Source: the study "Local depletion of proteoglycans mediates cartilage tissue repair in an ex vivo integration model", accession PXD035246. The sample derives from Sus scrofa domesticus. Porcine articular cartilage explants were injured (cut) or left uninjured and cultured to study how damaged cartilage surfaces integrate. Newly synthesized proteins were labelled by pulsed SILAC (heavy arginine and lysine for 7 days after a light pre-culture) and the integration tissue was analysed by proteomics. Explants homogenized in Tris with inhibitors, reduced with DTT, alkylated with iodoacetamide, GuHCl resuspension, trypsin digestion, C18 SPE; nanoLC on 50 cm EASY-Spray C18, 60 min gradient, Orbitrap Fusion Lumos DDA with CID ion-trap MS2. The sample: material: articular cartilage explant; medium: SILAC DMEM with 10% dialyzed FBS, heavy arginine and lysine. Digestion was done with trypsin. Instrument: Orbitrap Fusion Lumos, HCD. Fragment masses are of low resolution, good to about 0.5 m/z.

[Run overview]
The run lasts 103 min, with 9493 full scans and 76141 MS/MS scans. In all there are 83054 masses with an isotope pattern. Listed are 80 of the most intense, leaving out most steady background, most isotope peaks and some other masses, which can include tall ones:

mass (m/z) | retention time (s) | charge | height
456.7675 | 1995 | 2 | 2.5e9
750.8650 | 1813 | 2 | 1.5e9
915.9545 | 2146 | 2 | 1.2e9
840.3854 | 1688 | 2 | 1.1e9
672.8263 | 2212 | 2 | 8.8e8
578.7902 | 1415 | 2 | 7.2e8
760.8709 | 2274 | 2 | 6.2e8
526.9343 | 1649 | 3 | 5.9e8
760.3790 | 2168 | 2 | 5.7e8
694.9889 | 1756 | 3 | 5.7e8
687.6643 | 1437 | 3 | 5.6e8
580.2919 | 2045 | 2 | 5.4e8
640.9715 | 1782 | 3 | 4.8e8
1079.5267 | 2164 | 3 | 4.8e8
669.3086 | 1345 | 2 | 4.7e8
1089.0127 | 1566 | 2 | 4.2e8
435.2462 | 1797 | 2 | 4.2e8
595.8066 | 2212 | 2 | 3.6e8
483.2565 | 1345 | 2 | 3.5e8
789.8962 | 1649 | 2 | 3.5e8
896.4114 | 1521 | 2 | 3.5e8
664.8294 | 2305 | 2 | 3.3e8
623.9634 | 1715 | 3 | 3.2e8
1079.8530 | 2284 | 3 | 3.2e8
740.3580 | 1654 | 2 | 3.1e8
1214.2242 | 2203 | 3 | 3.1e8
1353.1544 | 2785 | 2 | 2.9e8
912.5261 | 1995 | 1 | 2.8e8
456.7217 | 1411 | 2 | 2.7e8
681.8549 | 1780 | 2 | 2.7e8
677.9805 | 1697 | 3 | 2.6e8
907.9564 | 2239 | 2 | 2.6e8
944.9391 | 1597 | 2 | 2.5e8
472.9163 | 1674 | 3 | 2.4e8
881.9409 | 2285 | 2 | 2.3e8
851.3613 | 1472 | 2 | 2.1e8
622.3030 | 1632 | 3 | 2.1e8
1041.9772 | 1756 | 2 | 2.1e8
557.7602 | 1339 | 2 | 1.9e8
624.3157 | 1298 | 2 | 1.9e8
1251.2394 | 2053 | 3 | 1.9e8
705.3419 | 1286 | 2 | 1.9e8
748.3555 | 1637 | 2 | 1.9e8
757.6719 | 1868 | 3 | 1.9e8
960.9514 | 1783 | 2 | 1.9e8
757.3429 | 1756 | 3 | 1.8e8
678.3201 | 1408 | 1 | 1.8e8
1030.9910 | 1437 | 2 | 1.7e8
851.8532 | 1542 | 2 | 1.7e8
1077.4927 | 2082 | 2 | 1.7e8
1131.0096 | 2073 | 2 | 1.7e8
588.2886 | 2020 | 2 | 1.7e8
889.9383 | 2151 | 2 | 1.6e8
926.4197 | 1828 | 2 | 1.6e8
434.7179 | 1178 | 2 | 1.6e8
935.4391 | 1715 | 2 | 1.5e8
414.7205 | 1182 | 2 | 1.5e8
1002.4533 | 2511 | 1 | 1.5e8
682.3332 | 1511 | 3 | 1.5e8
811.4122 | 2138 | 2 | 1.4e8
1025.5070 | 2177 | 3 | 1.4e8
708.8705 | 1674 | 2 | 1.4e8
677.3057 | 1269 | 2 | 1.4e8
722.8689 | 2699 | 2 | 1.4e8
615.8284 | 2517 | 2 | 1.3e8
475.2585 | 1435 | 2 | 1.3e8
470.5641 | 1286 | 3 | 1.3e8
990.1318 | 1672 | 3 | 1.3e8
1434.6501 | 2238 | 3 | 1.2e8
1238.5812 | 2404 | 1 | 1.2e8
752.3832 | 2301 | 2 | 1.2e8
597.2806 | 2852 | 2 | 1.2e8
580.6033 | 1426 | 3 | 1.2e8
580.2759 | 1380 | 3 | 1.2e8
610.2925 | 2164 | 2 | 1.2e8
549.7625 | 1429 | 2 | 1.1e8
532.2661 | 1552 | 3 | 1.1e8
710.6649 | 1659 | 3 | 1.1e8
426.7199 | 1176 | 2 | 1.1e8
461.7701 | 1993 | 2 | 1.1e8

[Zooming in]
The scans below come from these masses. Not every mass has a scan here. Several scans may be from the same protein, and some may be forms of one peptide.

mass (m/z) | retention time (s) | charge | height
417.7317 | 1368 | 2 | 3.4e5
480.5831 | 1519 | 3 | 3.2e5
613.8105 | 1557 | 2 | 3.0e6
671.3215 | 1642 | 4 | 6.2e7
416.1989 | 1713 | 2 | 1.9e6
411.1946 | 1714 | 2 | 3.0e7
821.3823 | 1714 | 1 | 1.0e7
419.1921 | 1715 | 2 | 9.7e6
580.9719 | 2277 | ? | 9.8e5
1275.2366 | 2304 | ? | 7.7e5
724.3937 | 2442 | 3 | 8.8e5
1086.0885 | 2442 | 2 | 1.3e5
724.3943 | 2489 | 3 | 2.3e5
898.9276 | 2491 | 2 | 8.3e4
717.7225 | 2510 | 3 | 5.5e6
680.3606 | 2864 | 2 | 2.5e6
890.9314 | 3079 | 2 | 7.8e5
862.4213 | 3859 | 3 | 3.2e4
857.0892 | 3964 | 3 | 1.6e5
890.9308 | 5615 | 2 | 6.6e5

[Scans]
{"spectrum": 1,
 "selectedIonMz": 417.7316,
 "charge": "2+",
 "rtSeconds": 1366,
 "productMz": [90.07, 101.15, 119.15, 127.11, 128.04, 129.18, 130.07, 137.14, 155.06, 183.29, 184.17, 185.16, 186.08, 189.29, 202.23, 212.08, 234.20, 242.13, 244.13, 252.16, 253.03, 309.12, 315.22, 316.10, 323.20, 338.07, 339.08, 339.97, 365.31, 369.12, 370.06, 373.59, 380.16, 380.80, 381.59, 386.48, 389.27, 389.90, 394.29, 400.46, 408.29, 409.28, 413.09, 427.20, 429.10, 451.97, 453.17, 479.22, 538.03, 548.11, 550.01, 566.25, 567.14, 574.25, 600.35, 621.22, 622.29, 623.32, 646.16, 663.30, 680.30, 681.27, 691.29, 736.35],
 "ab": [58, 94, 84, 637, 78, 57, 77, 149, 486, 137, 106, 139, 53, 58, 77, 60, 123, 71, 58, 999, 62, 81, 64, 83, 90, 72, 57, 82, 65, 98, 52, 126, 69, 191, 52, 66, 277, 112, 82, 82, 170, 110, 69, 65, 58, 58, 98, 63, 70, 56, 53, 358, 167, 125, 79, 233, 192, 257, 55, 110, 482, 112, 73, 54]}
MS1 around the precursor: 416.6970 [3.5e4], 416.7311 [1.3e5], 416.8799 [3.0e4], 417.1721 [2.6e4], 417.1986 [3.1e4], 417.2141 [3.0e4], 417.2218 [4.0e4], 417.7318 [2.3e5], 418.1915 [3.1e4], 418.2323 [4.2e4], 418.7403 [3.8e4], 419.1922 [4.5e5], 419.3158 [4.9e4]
Best match: GPNSNIPK[Label:13C(6)15N(2)]
Posterior probability: 99%
Peaks accounted for: y_2 (252.16); a_2 (127.11); y_1 or b_2 (155.06); y_6 (680.30); y_5 (566.25); y_7(2+) (389.27); y_5+i (567.14); y_1-H2O or b_2-H2O (137.14); y_2-H2O (234.20); y_6+i (681.27); b_7-NH3 or y_6-NH3 (663.30); b_5-NH3 (453.17); b_4-H2O (338.07); y_3 (365.31); y_4 (479.22)

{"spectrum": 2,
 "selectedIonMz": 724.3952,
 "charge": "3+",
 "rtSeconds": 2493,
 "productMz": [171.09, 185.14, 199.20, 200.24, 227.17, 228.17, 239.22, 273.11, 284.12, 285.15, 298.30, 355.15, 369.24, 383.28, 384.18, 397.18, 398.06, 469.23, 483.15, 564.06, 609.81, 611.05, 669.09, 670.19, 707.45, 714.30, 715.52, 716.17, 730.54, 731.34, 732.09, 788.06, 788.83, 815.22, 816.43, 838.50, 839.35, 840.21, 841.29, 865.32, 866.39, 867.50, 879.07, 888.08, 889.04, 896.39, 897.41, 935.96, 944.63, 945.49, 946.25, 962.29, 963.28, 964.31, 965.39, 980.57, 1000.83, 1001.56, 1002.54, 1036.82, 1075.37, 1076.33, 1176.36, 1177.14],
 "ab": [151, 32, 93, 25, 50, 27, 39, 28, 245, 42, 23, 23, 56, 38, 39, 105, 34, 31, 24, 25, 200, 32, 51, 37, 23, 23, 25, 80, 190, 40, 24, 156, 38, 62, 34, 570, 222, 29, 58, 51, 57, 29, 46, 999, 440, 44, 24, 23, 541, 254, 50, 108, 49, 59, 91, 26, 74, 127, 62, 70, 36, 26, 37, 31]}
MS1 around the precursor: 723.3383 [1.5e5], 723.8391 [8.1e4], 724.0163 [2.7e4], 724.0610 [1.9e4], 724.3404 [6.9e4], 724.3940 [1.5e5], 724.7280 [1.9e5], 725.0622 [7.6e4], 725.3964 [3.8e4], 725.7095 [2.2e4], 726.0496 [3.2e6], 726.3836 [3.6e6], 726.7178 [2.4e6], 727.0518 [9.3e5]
Best match: VAIIVTDGR[Label:13C(6)15N(4)]PQDQVNEVAAR[Label:13C(6)15N(4)]
Posterior probability: 99%
Peaks accounted for: y_16(2+) (888.08); y_15(2+) (838.50); y_17(2+) (944.63); b_3 (284.12); y_11-H2O(2+) (609.81); y_13(2+) (730.54); y_14(2+) (788.06); b_2 (171.09); b_4 (397.18); b_4(2+) (199.20); y_8 (896.39); b_4+i (398.06); y_1 (185.14); y_8+i (897.41)

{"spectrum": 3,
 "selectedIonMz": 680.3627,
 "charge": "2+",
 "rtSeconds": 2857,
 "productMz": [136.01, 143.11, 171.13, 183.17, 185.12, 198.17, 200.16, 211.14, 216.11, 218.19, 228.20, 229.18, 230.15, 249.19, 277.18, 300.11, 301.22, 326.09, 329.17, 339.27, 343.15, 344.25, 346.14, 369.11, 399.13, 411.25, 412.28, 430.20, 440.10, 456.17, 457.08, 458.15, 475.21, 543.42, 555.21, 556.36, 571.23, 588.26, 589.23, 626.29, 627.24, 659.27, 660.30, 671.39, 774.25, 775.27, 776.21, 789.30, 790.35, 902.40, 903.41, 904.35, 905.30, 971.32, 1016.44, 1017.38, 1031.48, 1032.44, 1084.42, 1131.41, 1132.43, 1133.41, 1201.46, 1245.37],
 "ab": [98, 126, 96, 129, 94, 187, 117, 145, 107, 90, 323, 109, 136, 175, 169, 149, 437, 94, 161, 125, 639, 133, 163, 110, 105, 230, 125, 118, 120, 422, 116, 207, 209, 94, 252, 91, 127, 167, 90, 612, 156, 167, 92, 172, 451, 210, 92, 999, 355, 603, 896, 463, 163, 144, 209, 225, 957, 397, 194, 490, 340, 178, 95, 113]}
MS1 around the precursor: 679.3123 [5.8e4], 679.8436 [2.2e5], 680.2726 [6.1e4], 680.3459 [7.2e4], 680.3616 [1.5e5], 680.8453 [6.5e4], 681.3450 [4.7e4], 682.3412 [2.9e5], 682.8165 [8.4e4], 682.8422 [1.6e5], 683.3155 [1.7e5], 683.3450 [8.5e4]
Best match: ASGIELYAVGVDR[Label:13C(6)15N(4)]
Posterior probability: 99%
Peaks accounted for: y_7 (789.30); y_9 (1031.48); y_6 (626.29); y_8 (902.40); y_4 (456.17); y_9+i (1032.44); y_7+i (790.35); y_5 (555.21); b_5 (458.15); p-H2O(2+) (671.39); b_4 (329.17); y_6+i (627.24); y_2 (300.11); b_6 (571.23); b_5-H2O (440.10); a_5 (430.20); y_4+i (457.08); b_3 (216.11); y_3 (399.13); imm(Y) (136.01); y_11 (1201.46); y_1 (185.12); y_5+i (556.36)

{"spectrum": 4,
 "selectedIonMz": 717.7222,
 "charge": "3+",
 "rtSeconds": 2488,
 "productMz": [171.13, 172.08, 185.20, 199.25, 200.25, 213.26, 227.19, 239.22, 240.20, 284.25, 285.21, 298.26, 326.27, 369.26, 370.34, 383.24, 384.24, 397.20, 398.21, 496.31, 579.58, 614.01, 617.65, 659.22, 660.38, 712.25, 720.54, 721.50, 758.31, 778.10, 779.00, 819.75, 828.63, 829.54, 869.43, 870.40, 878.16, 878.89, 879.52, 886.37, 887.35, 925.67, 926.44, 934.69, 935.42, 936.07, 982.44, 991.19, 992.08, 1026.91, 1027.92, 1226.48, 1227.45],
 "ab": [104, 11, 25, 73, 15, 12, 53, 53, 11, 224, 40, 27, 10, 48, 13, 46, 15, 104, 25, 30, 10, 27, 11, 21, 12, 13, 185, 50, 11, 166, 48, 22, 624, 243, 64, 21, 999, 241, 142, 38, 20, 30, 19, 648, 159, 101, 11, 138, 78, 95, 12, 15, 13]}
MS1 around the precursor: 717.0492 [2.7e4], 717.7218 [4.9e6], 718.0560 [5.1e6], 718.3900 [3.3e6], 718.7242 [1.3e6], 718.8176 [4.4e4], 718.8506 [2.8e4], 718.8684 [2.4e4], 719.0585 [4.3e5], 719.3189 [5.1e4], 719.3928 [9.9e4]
Compared with scan 2, the neutral mass is about 20.02 Da lighter. Recurring here: scan 2's b_2, b_3 and b_4. Shifted by that mass, divided by the ion's charge: scan 2's y_13(2+) to 720.54, y_14(2+) to 778.10, y_15(2+) to 828.63, y_16(2+) to 878.16, y_17(2+) to 934.69.
Best match: VAIIVTDGRPQDQVNEVAAR
Posterior probability: 99%
Peaks accounted for: y_16(2+) (878.16); y_17(2+) (934.69); y_15(2+) (828.63); b_3 (284.25); y_13(2+) (720.54); y_14(2+) (778.10); y_18(2+) (991.19); b_2 (171.13); b_4 (397.20); y_19(2+) (1026.91); a_4 (369.26); y_8 (886.37); b_5 (496.31); y_11(2+) (614.01); y_6 (659.22); y_8+i (887.35)

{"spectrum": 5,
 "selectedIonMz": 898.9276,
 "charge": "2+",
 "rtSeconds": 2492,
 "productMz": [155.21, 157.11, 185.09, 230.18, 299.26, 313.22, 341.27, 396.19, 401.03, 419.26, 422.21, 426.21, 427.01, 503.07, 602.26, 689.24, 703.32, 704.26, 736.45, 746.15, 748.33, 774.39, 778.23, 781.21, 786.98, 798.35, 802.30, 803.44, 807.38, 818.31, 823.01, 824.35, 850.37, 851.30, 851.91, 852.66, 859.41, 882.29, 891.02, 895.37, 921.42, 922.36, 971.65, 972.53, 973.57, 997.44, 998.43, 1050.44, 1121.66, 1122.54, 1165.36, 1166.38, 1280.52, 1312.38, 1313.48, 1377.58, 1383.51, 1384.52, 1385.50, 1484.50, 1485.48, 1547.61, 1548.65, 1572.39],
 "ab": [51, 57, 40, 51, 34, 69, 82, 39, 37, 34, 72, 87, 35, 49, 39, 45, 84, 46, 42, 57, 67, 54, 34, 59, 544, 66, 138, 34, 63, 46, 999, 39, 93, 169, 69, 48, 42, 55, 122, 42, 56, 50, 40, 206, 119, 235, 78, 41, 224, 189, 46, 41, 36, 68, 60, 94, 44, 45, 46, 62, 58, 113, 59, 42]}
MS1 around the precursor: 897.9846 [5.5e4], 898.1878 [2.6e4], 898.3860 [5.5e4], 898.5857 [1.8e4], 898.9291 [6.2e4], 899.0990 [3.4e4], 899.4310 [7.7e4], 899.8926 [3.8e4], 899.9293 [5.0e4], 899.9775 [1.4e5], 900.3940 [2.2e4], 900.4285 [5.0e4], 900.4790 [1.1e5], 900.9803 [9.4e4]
Best match: AIQTAM[Oxidation]DEAFTVEAGAR
Posterior probability: 90%
Peaks accounted for: y_8 (850.37); y_8(2+) (426.21); y_7 (703.32); b_3 (313.22); y_12 (1312.38); y_14 (1484.50); y_12+i (1313.48); y_14+i (1485.48); y_9 (921.42); y_5 (503.07); y_11 (1165.36); y_7+i (704.26); y_13+i (1384.52); y_13 (1383.51); b_8-NH3 (859.41); y_10 (1050.44); y_11+i (1166.38); b_2 (185.09); b_4-H2O (396.19); y_6 (602.26)

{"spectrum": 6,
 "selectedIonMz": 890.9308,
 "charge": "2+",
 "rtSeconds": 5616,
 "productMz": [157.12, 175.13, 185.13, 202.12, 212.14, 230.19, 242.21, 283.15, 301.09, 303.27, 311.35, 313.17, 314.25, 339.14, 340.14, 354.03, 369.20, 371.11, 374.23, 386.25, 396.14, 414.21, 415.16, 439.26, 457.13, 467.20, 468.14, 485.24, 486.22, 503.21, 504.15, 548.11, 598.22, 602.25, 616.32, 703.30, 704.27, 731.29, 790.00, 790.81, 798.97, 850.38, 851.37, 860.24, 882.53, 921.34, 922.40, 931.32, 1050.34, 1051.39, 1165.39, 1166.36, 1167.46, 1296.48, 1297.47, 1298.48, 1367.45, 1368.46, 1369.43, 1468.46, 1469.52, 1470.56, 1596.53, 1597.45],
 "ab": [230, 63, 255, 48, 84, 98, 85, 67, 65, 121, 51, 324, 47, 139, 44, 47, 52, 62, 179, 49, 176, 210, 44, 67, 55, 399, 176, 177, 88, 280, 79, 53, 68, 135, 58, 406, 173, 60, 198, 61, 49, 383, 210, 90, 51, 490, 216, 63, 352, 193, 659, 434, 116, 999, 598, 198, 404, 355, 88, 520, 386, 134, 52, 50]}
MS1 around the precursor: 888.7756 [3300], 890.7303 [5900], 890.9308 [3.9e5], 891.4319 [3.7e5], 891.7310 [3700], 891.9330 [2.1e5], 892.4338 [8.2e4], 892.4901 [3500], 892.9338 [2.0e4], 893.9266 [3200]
Relative to scan 5, the neutral mass is about 15.99 Da lighter. Recurring here: scan 5's b_3, y_5, y_6, y_7, y_8, y_9, y_10 and y_11. Moved by the same mass: that scan's y_12 to 1296.48, y_13 to 1367.45, y_14 to 1468.46.
Best match: AIQTAMDEAFTVEAGAR
Posterior probability: 99%
Peaks accounted for: y_12 (1296.48); y_11 (1165.39); y_12+i (1297.47); y_14 (1468.46); y_9 (921.34); y_11+i (1166.36); y_7 (703.30); y_13 (1367.45); b_5-H2O (467.20); y_14+i (1469.52); y_8 (850.38); y_13+i (1368.46); y_10 (1050.34); b_3 (313.17); y_5 (503.21); b_2 (185.13); a_2 or y_1-H2O (157.12); y_9+i (922.40); b_4 (414.21); y_8+i (851.37); y_15-H2O(2+) (790.00); y_10+i (1051.39); y_4 (374.23); b_5 (485.24); b_4-H2O (396.14); y_7+i (704.27); y_6 (602.25); y_3 (303.27); b_8 (860.24); y_5+i (504.15); b_6-H2O (598.22); y_1 (175.13); b_9 (931.32); b_7 (731.29); b_6 (616.32); a_5 (457.13); y_15 (1596.53); y_15+i (1597.45); a_4 (386.25); y_15(2+) (798.97); b_4+i (415.16)

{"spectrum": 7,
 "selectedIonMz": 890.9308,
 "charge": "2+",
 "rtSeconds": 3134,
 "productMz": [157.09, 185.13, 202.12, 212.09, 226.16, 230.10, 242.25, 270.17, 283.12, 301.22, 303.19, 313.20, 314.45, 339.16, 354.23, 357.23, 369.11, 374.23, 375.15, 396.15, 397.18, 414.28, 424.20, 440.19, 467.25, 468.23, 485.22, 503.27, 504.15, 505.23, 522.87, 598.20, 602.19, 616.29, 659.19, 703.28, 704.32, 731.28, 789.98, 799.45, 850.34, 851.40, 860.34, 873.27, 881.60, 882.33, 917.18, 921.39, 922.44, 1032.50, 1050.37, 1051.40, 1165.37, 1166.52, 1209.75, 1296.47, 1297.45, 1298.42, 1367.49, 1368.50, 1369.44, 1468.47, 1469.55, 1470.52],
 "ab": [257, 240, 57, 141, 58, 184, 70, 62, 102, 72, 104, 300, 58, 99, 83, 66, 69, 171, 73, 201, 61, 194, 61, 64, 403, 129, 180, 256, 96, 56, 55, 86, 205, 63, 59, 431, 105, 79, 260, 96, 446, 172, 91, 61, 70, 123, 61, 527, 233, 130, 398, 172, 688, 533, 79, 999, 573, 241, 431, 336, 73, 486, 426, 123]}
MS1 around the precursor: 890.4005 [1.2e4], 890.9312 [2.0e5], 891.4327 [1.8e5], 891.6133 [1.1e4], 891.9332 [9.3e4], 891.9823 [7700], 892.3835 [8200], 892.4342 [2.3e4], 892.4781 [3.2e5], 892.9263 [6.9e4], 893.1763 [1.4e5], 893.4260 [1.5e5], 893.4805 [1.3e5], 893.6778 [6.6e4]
Same precursor as scan 6, but 41 min earlier. Shared peaks include scan 6's y_7, y_8, y_9, y_10, y_11, y_12, y_13 and y_14.
Best match: AIQTAMDEAFTVEAGAR
Posterior probability: 99%
Peaks accounted for: y_12 (1296.47); y_11 (1165.37); y_12+i (1297.45); y_11+i (1166.52); y_9 (921.39); y_14 (1468.47); y_8 (850.34); y_7 (703.28); y_13 (1367.49); y_14+i (1469.55); b_5-H2O (467.25); y_10 (1050.37); y_13+i (1368.50); b_3 (313.20); y_15-H2O(2+) (789.98); a_2 or y_1-H2O (157.09); y_5 (503.27); b_2 (185.13); y_9+i (922.44); y_6 (602.19); b_4-H2O (396.15); b_4 (414.28); b_5 (485.22); y_10+i (1051.40); y_8+i (851.40); y_4 (374.23); y_10-H2O (1032.50); y_7+i (704.32); y_3 (303.19); y_5+i (504.15); b_8 (860.34); b_6-H2O (598.20); b_7 (731.28); y_4-NH3 (357.23); b_6 (616.29)

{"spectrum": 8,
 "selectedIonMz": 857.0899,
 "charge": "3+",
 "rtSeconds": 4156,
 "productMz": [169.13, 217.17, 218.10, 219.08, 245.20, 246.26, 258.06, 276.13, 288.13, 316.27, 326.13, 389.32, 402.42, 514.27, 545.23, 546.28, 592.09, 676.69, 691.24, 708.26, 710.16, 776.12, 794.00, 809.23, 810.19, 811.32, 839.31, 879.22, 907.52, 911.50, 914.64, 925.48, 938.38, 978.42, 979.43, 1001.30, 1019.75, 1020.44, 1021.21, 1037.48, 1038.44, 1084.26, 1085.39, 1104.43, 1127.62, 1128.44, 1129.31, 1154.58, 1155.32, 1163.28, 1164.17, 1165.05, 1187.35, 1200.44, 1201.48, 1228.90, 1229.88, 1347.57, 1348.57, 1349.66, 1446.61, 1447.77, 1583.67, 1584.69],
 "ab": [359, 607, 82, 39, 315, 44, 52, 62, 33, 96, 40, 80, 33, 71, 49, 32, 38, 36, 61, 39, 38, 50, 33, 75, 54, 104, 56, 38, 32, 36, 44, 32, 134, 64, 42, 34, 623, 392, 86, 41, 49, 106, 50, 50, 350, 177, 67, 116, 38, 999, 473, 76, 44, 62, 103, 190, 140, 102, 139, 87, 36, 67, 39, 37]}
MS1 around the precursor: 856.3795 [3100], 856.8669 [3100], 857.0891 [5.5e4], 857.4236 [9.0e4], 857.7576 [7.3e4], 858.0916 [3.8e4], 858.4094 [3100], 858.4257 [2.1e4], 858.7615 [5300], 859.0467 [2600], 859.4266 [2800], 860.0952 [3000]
Best match: LMASEPLDEHVFYVETYGVIEK
Posterior probability: 99%
Peaks accounted for: y_20(2+) (1163.28); y_17(2+) (1019.75); a_2 (217.17); y_9-NH3 (1020.44); y_19(2+) (1127.62); b_2 (245.20); y_21(2+) (1228.90); y_8 (938.38); y_18(2+) (1084.26); y_11 (1347.57); b_3 (316.27); y_3 (389.32); y_7 (809.23); b_5-H2O (514.27); y_10 (1200.44); y_2 (276.13); b_8-H2O (839.31); y_2-H2O (258.06); y_5 (545.23); y_15(2+) (914.64); y_9 (1037.48); y_6 (708.26); y_13 (1583.67); y_13+i (1584.69); y_12 (1446.61); a_3 (288.13)

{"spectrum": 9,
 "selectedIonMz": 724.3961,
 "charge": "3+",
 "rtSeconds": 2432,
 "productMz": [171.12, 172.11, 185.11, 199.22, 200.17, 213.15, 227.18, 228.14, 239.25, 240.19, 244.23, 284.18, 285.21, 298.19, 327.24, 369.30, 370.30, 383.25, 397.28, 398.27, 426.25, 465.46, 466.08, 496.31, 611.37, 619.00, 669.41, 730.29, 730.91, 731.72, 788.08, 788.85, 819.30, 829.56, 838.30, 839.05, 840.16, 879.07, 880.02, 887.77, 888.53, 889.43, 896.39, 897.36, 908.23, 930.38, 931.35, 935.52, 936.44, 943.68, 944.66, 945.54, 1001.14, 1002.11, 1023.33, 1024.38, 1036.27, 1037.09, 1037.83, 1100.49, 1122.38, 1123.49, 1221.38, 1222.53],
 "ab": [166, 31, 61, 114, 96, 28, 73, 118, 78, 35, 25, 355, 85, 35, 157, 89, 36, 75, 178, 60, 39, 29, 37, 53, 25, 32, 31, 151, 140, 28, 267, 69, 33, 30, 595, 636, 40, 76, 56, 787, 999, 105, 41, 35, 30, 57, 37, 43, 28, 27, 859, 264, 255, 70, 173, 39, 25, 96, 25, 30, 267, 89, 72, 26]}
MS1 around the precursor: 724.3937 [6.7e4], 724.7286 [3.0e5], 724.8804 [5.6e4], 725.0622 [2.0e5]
The same precursor as scan 2. The peaks in common include scan 2's b_4(2+), y_1, y_8, y_13(2+), y_14(2+), y_15(2+), y_16(2+) and y_17(2+).
Best match: VAIIVTDGR[Label:13C(6)15N(4)]PQDQVNEVAAR[Label:13C(6)15N(4)]
Posterior probability: 99%
Peaks accounted for: y_17(2+) (944.66); y_16(2+) (887.77); y_15(2+) (838.30); b_3 (284.18); y_14(2+) (788.08); y_18(2+) (1001.14); b_4 (397.28); b_2 (171.12); y_3 (327.24); y_13(2+) (730.29); b_4(2+) (199.22); a_4 (369.30); y_1 (185.11); b_4+i (398.27); b_5 (496.31); b_9 (935.52); y_8 (896.39); y_4 (426.25); y_11(2+) (619.00); y_6 (669.41); b_9+i (936.44)

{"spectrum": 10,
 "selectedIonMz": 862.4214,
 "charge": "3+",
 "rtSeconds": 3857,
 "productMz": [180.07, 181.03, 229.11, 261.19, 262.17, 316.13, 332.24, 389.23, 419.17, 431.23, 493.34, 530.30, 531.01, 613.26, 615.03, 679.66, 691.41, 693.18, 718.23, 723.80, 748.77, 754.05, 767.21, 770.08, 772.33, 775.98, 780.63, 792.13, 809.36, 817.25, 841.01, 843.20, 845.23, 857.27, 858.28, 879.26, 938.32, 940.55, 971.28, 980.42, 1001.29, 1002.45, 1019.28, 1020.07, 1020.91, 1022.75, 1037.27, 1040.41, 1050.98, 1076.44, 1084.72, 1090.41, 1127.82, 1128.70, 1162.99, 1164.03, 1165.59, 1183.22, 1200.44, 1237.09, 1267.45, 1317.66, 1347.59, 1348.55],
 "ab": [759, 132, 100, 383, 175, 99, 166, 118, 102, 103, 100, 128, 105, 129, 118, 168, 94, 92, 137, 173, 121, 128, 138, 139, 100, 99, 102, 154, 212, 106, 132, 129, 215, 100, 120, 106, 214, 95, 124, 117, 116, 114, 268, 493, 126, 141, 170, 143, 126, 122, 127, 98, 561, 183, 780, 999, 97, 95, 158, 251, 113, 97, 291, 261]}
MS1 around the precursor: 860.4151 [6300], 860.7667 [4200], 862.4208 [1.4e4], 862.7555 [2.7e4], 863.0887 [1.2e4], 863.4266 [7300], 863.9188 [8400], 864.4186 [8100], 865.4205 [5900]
Compared with scan 8, the neutral mass is about 15.99 Da heavier. Shared peaks include that scan's y_3, y_7, y_8, y_9, y_10, y_11, y_19(2+) and y_20(2+). Moved by the same mass: that scan's b_2 to 261.19, b_3 to 332.24.
Best match: LM[Oxidation]ASEPLDEHVFYVETYGVIEK
Posterior probability: 99%
Peaks accounted for: y_20(2+) (1162.99); y_19(2+) (1127.82); b_2 (261.19); y_11 (1347.59); y_11+i (1348.55); y_8 (938.32); y_7 (809.36); y_12(2+) (723.80); y_9 (1037.27); b_3 (332.24); y_10 (1200.44); b_18-H2O(2+) (1040.41); y_16(2+) (971.28); y_3 (389.23); b_4 (419.17); y_14(2+) (857.27); y_20(3+) (775.98); b_12(2+) (693.18)

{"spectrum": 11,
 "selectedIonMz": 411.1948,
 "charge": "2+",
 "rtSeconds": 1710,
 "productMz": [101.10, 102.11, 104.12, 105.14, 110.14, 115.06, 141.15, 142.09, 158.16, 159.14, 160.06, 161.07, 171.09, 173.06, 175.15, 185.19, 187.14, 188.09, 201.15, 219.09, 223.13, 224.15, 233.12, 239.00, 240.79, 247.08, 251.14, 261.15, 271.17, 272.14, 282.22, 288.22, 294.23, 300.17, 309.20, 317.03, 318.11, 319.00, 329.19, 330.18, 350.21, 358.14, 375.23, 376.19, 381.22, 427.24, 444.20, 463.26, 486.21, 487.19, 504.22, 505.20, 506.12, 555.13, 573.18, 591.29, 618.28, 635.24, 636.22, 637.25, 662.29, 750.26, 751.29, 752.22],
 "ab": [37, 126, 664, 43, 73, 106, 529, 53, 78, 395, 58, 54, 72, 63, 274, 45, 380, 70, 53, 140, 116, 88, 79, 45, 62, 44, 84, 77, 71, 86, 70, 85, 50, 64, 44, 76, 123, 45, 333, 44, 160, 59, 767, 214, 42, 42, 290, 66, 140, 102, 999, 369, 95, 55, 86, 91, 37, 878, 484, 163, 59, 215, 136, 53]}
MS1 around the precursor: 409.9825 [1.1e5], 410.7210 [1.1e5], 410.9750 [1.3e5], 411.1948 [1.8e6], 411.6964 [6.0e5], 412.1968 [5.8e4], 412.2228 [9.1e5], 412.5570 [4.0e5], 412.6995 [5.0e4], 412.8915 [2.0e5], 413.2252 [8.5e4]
Best match: ADMESLR
Posterior probability: 99%
Peaks accounted for: y_4 (504.22); y_5 (635.24); y_3 (375.23); imm(M) (104.12); y_5+i (636.22); a_2 (159.14); b_2 (187.14); y_4+i (505.20); y_1 (175.15); y_6 (750.26); y_3+i (376.19); y_4-H2O (486.21); y_6+i (751.29); b_3 (318.11); y_2 (288.22); y_1-NH3 (158.16); y_2-NH3 (271.17); b_3-H2O (300.17); y_3-NH3 (358.14); y_5-NH3 (618.28)

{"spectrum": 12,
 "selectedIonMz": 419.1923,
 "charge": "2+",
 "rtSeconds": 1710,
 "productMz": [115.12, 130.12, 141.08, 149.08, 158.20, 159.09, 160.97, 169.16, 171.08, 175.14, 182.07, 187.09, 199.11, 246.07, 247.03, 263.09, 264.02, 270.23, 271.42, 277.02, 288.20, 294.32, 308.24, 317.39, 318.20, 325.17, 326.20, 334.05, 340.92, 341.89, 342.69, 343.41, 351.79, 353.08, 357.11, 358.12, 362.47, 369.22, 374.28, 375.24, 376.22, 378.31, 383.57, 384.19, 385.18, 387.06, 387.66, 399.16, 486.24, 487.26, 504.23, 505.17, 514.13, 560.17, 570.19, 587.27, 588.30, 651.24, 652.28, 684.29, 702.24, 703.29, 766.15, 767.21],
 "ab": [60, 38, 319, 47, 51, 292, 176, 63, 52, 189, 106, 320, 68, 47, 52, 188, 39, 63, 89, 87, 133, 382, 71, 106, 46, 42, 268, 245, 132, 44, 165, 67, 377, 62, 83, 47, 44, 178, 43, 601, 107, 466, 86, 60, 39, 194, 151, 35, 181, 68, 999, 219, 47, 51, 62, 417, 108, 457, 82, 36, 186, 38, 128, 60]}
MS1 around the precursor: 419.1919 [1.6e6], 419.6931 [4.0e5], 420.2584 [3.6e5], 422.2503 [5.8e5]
Compared with scan 11, the neutral mass is about 16.00 Da heavier. The peaks in common include that scan's b_2, y_1, y_2, y_3 and y_4. Moved by the same mass: scan 11's b_3 to 334.05, y_5 to 651.24.
Best match: ADM[Oxidation]ESLR
Posterior probability: 99%
Peaks accounted for: y_4 (504.23); y_3 (375.24); y_5 (651.24); b_2 (187.09); a_2 (159.09); y_5(2+) (326.20); b_3 (334.05); y_4+i (505.17); y_1 (175.14); y_4-H2O (486.24); y_2 (288.20); y_3+i (376.22); y_6(2+) (383.57); y_3-H2O (357.11); y_5+i (652.28); b_2-H2O (169.16); y_2-H2O (270.23)

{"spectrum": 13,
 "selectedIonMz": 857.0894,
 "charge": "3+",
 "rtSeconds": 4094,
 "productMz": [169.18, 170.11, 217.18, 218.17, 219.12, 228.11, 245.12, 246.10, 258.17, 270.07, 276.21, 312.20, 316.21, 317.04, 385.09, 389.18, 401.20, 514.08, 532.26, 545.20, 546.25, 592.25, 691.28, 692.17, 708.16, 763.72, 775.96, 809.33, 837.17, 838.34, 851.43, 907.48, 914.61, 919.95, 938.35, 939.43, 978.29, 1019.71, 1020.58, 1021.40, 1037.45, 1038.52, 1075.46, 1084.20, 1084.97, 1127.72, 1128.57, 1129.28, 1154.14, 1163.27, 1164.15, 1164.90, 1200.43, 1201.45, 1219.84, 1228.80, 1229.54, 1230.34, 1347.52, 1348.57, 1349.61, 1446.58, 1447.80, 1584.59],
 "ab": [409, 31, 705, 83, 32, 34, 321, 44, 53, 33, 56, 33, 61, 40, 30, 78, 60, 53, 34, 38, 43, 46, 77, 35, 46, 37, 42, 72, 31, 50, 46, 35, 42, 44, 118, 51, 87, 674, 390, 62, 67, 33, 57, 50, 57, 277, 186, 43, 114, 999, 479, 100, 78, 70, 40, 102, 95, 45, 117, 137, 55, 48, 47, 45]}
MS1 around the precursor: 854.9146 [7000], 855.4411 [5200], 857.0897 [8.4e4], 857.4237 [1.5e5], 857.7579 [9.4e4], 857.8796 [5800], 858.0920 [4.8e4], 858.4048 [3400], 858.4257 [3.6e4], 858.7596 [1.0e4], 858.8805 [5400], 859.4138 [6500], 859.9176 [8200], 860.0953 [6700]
The same precursor as scan 8. Shared peaks include scan 8's y_11, y_12, y_15(2+), y_17(2+), y_18(2+), y_19(2+), y_20(2+) and y_21(2+).
Best match: LMASEPLDEHVFYVETYGVIEK
Posterior probability: 99%
Peaks accounted for: y_20(2+) (1163.27); a_2 (217.18); y_17(2+) (1019.71); b_2 (245.12); y_19(2+) (1127.72); y_8 (938.35); y_11 (1347.52); y_20-H2O(2+) (1154.14); y_21(2+) (1228.80); y_10 (1200.43); y_3 (389.18); y_6-NH3 (691.28); y_7 (809.33); y_10+i (1201.45); y_9 (1037.45); b_3 (316.21); b_5-H2O (514.08); y_8+i (939.43); y_18(2+) (1084.20); y_12 (1446.58); y_6 (708.16); y_15(2+) (914.61); y_5 (545.20); y_6-NH3+i (692.17); b_5 (532.26); y_9+i (1038.52); b_4-H2O (385.09)

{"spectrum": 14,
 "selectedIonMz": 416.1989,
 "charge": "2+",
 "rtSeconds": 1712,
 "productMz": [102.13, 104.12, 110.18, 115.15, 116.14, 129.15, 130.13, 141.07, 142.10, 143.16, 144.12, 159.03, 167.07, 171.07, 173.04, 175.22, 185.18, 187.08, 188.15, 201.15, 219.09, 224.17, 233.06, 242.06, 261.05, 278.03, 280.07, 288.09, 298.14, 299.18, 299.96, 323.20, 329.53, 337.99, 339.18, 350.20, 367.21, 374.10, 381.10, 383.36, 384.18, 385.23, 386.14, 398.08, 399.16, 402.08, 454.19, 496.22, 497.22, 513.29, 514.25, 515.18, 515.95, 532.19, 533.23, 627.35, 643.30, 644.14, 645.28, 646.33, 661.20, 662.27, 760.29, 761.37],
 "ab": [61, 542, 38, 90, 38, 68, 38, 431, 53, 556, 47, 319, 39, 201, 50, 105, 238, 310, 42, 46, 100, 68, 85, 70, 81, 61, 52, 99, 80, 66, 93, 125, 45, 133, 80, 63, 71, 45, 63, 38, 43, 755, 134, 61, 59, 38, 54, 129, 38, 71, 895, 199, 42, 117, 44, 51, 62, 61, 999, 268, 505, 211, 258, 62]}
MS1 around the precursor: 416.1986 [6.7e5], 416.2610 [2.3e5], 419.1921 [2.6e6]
Against scan 11, the neutral mass is about 10.01 Da heavier. The peaks in common include scan 11's b_2. Moved by the same mass: scan 11's y_1 to 185.18, y_2 to 298.14, y_3 to 385.23, y_4 to 514.25, y_5 to 645.28.
Best match: ADMESLR[Label:13C(6)15N(4)]
Posterior probability: 99%
Peaks accounted for: y_5 (645.28); y_4 (514.25); y_3 (385.23); imm(M) (104.12); a_2 (159.03); b_2 (187.08); y_5+i (646.33); y_6 (760.29); y_1 (185.18); y_4+i (515.18); y_3+i (386.14); y_4-H2O (496.22); y_5(2+) (323.20); b_3-H2O (299.96); y_2 (298.14); y_3-H2O (367.21); y_6+i (761.37); y_5-H2O (627.35); y_1-H2O (167.07)

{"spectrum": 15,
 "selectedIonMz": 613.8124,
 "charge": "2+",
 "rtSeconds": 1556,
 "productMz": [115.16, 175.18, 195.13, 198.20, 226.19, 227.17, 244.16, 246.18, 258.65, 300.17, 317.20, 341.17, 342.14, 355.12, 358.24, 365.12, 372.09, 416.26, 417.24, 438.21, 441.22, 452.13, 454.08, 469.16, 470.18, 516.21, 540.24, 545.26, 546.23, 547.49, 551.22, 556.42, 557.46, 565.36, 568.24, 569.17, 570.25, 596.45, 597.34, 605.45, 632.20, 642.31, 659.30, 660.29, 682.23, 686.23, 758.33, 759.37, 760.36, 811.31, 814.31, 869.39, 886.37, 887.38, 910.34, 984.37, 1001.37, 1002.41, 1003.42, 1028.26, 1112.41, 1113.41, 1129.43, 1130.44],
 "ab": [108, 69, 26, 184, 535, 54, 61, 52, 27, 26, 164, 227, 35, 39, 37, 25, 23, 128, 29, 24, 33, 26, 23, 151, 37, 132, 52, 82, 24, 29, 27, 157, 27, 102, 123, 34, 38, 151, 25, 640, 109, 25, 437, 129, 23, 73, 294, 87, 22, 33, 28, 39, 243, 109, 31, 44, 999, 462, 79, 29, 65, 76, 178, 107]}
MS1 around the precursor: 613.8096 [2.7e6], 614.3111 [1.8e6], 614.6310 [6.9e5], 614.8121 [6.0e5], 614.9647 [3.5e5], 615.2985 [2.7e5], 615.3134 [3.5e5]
Best match: PQDQVNEVAAR
Posterior probability: 99%
Peaks accounted for: y_9 (1001.37); b_2 (226.19); y_9+i (1002.41); y_6 (659.30); y_7 (758.33); y_8 (886.37); b_3 (341.17); a_2 (198.20); y_10 (1129.43); y_3 (317.20); y_10-H2O(2+) (556.42); b_4 (469.16); y_6+i (660.29); y_4 (416.26); b_5 (568.24); y_8+i (887.38); y_10+i (1130.44); y_10(2+) (565.36); y_7+i (759.37); y_5 (545.26); y_1 (175.18); y_10-NH3 (1112.41); y_2 (246.18); a_5 (540.24); y_9-NH3 (984.37); y_8-NH3 (869.39); b_4+i (470.18); b_5+i (569.17); a_4 (441.22); b_7 (811.31); b_8 (910.34); y_4+i (417.24); b_5-NH3 (551.22); y_3-NH3 (300.17); b_4-NH3 (452.13); y_6-NH3 (642.31); y_5+i (546.23); b_6 (682.23)

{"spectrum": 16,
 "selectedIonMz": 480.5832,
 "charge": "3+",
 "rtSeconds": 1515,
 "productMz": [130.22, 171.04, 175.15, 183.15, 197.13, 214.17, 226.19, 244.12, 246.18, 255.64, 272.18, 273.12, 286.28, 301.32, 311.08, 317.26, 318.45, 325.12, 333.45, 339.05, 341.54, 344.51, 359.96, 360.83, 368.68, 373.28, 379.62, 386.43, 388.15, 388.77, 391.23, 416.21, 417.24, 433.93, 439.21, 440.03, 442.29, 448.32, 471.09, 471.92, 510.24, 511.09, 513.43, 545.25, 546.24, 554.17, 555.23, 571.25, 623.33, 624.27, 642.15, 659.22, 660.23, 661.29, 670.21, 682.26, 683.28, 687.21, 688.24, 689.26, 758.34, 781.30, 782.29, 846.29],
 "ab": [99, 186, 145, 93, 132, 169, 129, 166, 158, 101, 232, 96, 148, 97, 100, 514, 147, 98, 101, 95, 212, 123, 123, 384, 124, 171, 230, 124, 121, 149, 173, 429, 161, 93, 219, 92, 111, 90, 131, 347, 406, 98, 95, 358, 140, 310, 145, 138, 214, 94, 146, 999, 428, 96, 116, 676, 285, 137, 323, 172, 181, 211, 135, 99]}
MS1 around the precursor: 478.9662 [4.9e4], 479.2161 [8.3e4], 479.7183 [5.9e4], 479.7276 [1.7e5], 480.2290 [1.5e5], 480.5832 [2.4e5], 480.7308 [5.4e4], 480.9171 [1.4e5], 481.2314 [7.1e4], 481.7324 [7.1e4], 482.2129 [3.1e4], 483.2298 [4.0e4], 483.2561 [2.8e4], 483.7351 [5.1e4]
Against scan 15, this peptide measures about 213.12 Da heavier. Shared peaks include that scan's y_1, y_2, y_3, y_4, y_5, y_6 and y_7. Shifted by that mass: scan 15's b_2 to 439.21 (b_4 here), b_3 to 554.17 (b_5 here), b_4 to 682.26 (b_6 here), b_5 to 781.30 (b_7 here).
Best match: GRPQDQVNEVAAR
Posterior probability: 99%
Peaks accounted for: y_6 (659.22); b_6 (682.26); y_3 (317.26); y_4 (416.21); y_6+i (660.23); y_5 (545.25); b_5 (554.17); b_6+i (683.28); y_7(2+) (379.62); b_4 (439.21); b_6(2+) (341.54); b_7 (781.30); y_7 (758.34); b_7(2+) (391.23); b_2 (214.17); y_4+i (417.24); y_2 (246.18); b_5+i (555.23); y_1 (175.15); y_5+i (546.24); b_7+i (782.29); b_3 (311.08); b_8(2+) (448.32)

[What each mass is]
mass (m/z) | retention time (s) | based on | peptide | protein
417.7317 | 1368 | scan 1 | GPNSNIPK[Label:13C(6)15N(2)] | Matrilin-3 (A0A8D1X8N0)
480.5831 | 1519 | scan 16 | GRPQDQVNEVAAR | Matrilin-3 (A0A8D1X8N0)
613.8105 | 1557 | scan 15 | PQDQVNEVAAR | Matrilin-3 (A0A8D1X8N0)
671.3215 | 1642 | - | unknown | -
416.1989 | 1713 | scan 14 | ADMESLR[Label:13C(6)15N(4)] | Matrilin-3 (A0A8D1X8N0)
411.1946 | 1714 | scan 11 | ADMESLR | Matrilin-3 (A0A8D1X8N0)
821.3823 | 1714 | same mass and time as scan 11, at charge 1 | ADMESLR | Matrilin-3 (A0A8D1X8N0)
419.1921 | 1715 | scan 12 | ADM[Oxidation]ESLR | Matrilin-3 (A0A8D1X8N0)
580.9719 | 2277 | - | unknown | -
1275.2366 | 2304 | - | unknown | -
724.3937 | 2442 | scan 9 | VAIIVTDGR[Label:13C(6)15N(4)]PQDQVNEVAAR[Label:13C(6)15N(4)] | Matrilin-3 (A0A8D1X8N0)
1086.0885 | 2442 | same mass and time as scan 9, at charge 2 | VAIIVTDGR[Label:13C(6)15N(4)]PQDQVNEVAAR[Label:13C(6)15N(4)] | Matrilin-3 (A0A8D1X8N0)
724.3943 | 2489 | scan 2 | VAIIVTDGR[Label:13C(6)15N(4)]PQDQVNEVAAR[Label:13C(6)15N(4)] | Matrilin-3 (A0A8D1X8N0)
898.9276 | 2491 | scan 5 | AIQTAM[Oxidation]DEAFTVEAGAR | Matrilin-3 (A0A8D1X8N0)
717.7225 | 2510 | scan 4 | VAIIVTDGRPQDQVNEVAAR | Matrilin-3 (A0A8D1X8N0)
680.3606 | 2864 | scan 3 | ASGIELYAVGVDR[Label:13C(6)15N(4)] | Matrilin-3 (A0A8D1X8N0)
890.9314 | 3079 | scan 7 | AIQTAMDEAFTVEAGAR | Matrilin-3 (A0A8D1X8N0)
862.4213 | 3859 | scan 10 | LM[Oxidation]ASEPLDEHVFYVETYGVIEK | Matrilin-3 (A0A8D1X8N0)
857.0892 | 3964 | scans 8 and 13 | LMASEPLDEHVFYVETYGVIEK | Matrilin-3 (A0A8D1X8N0)
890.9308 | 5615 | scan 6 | AIQTAMDEAFTVEAGAR | Matrilin-3 (A0A8D1X8N0)

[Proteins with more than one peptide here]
- Scans 1, 2, 3, 4, 5, 6, 7, 8, 9, 10, 11, 12, 13, 14, 15 and 16: 8 peptides of Matrilin-3 (A0A8D1X8N0). These scans cover residues 193-237 and 240-281 of its 512 residues.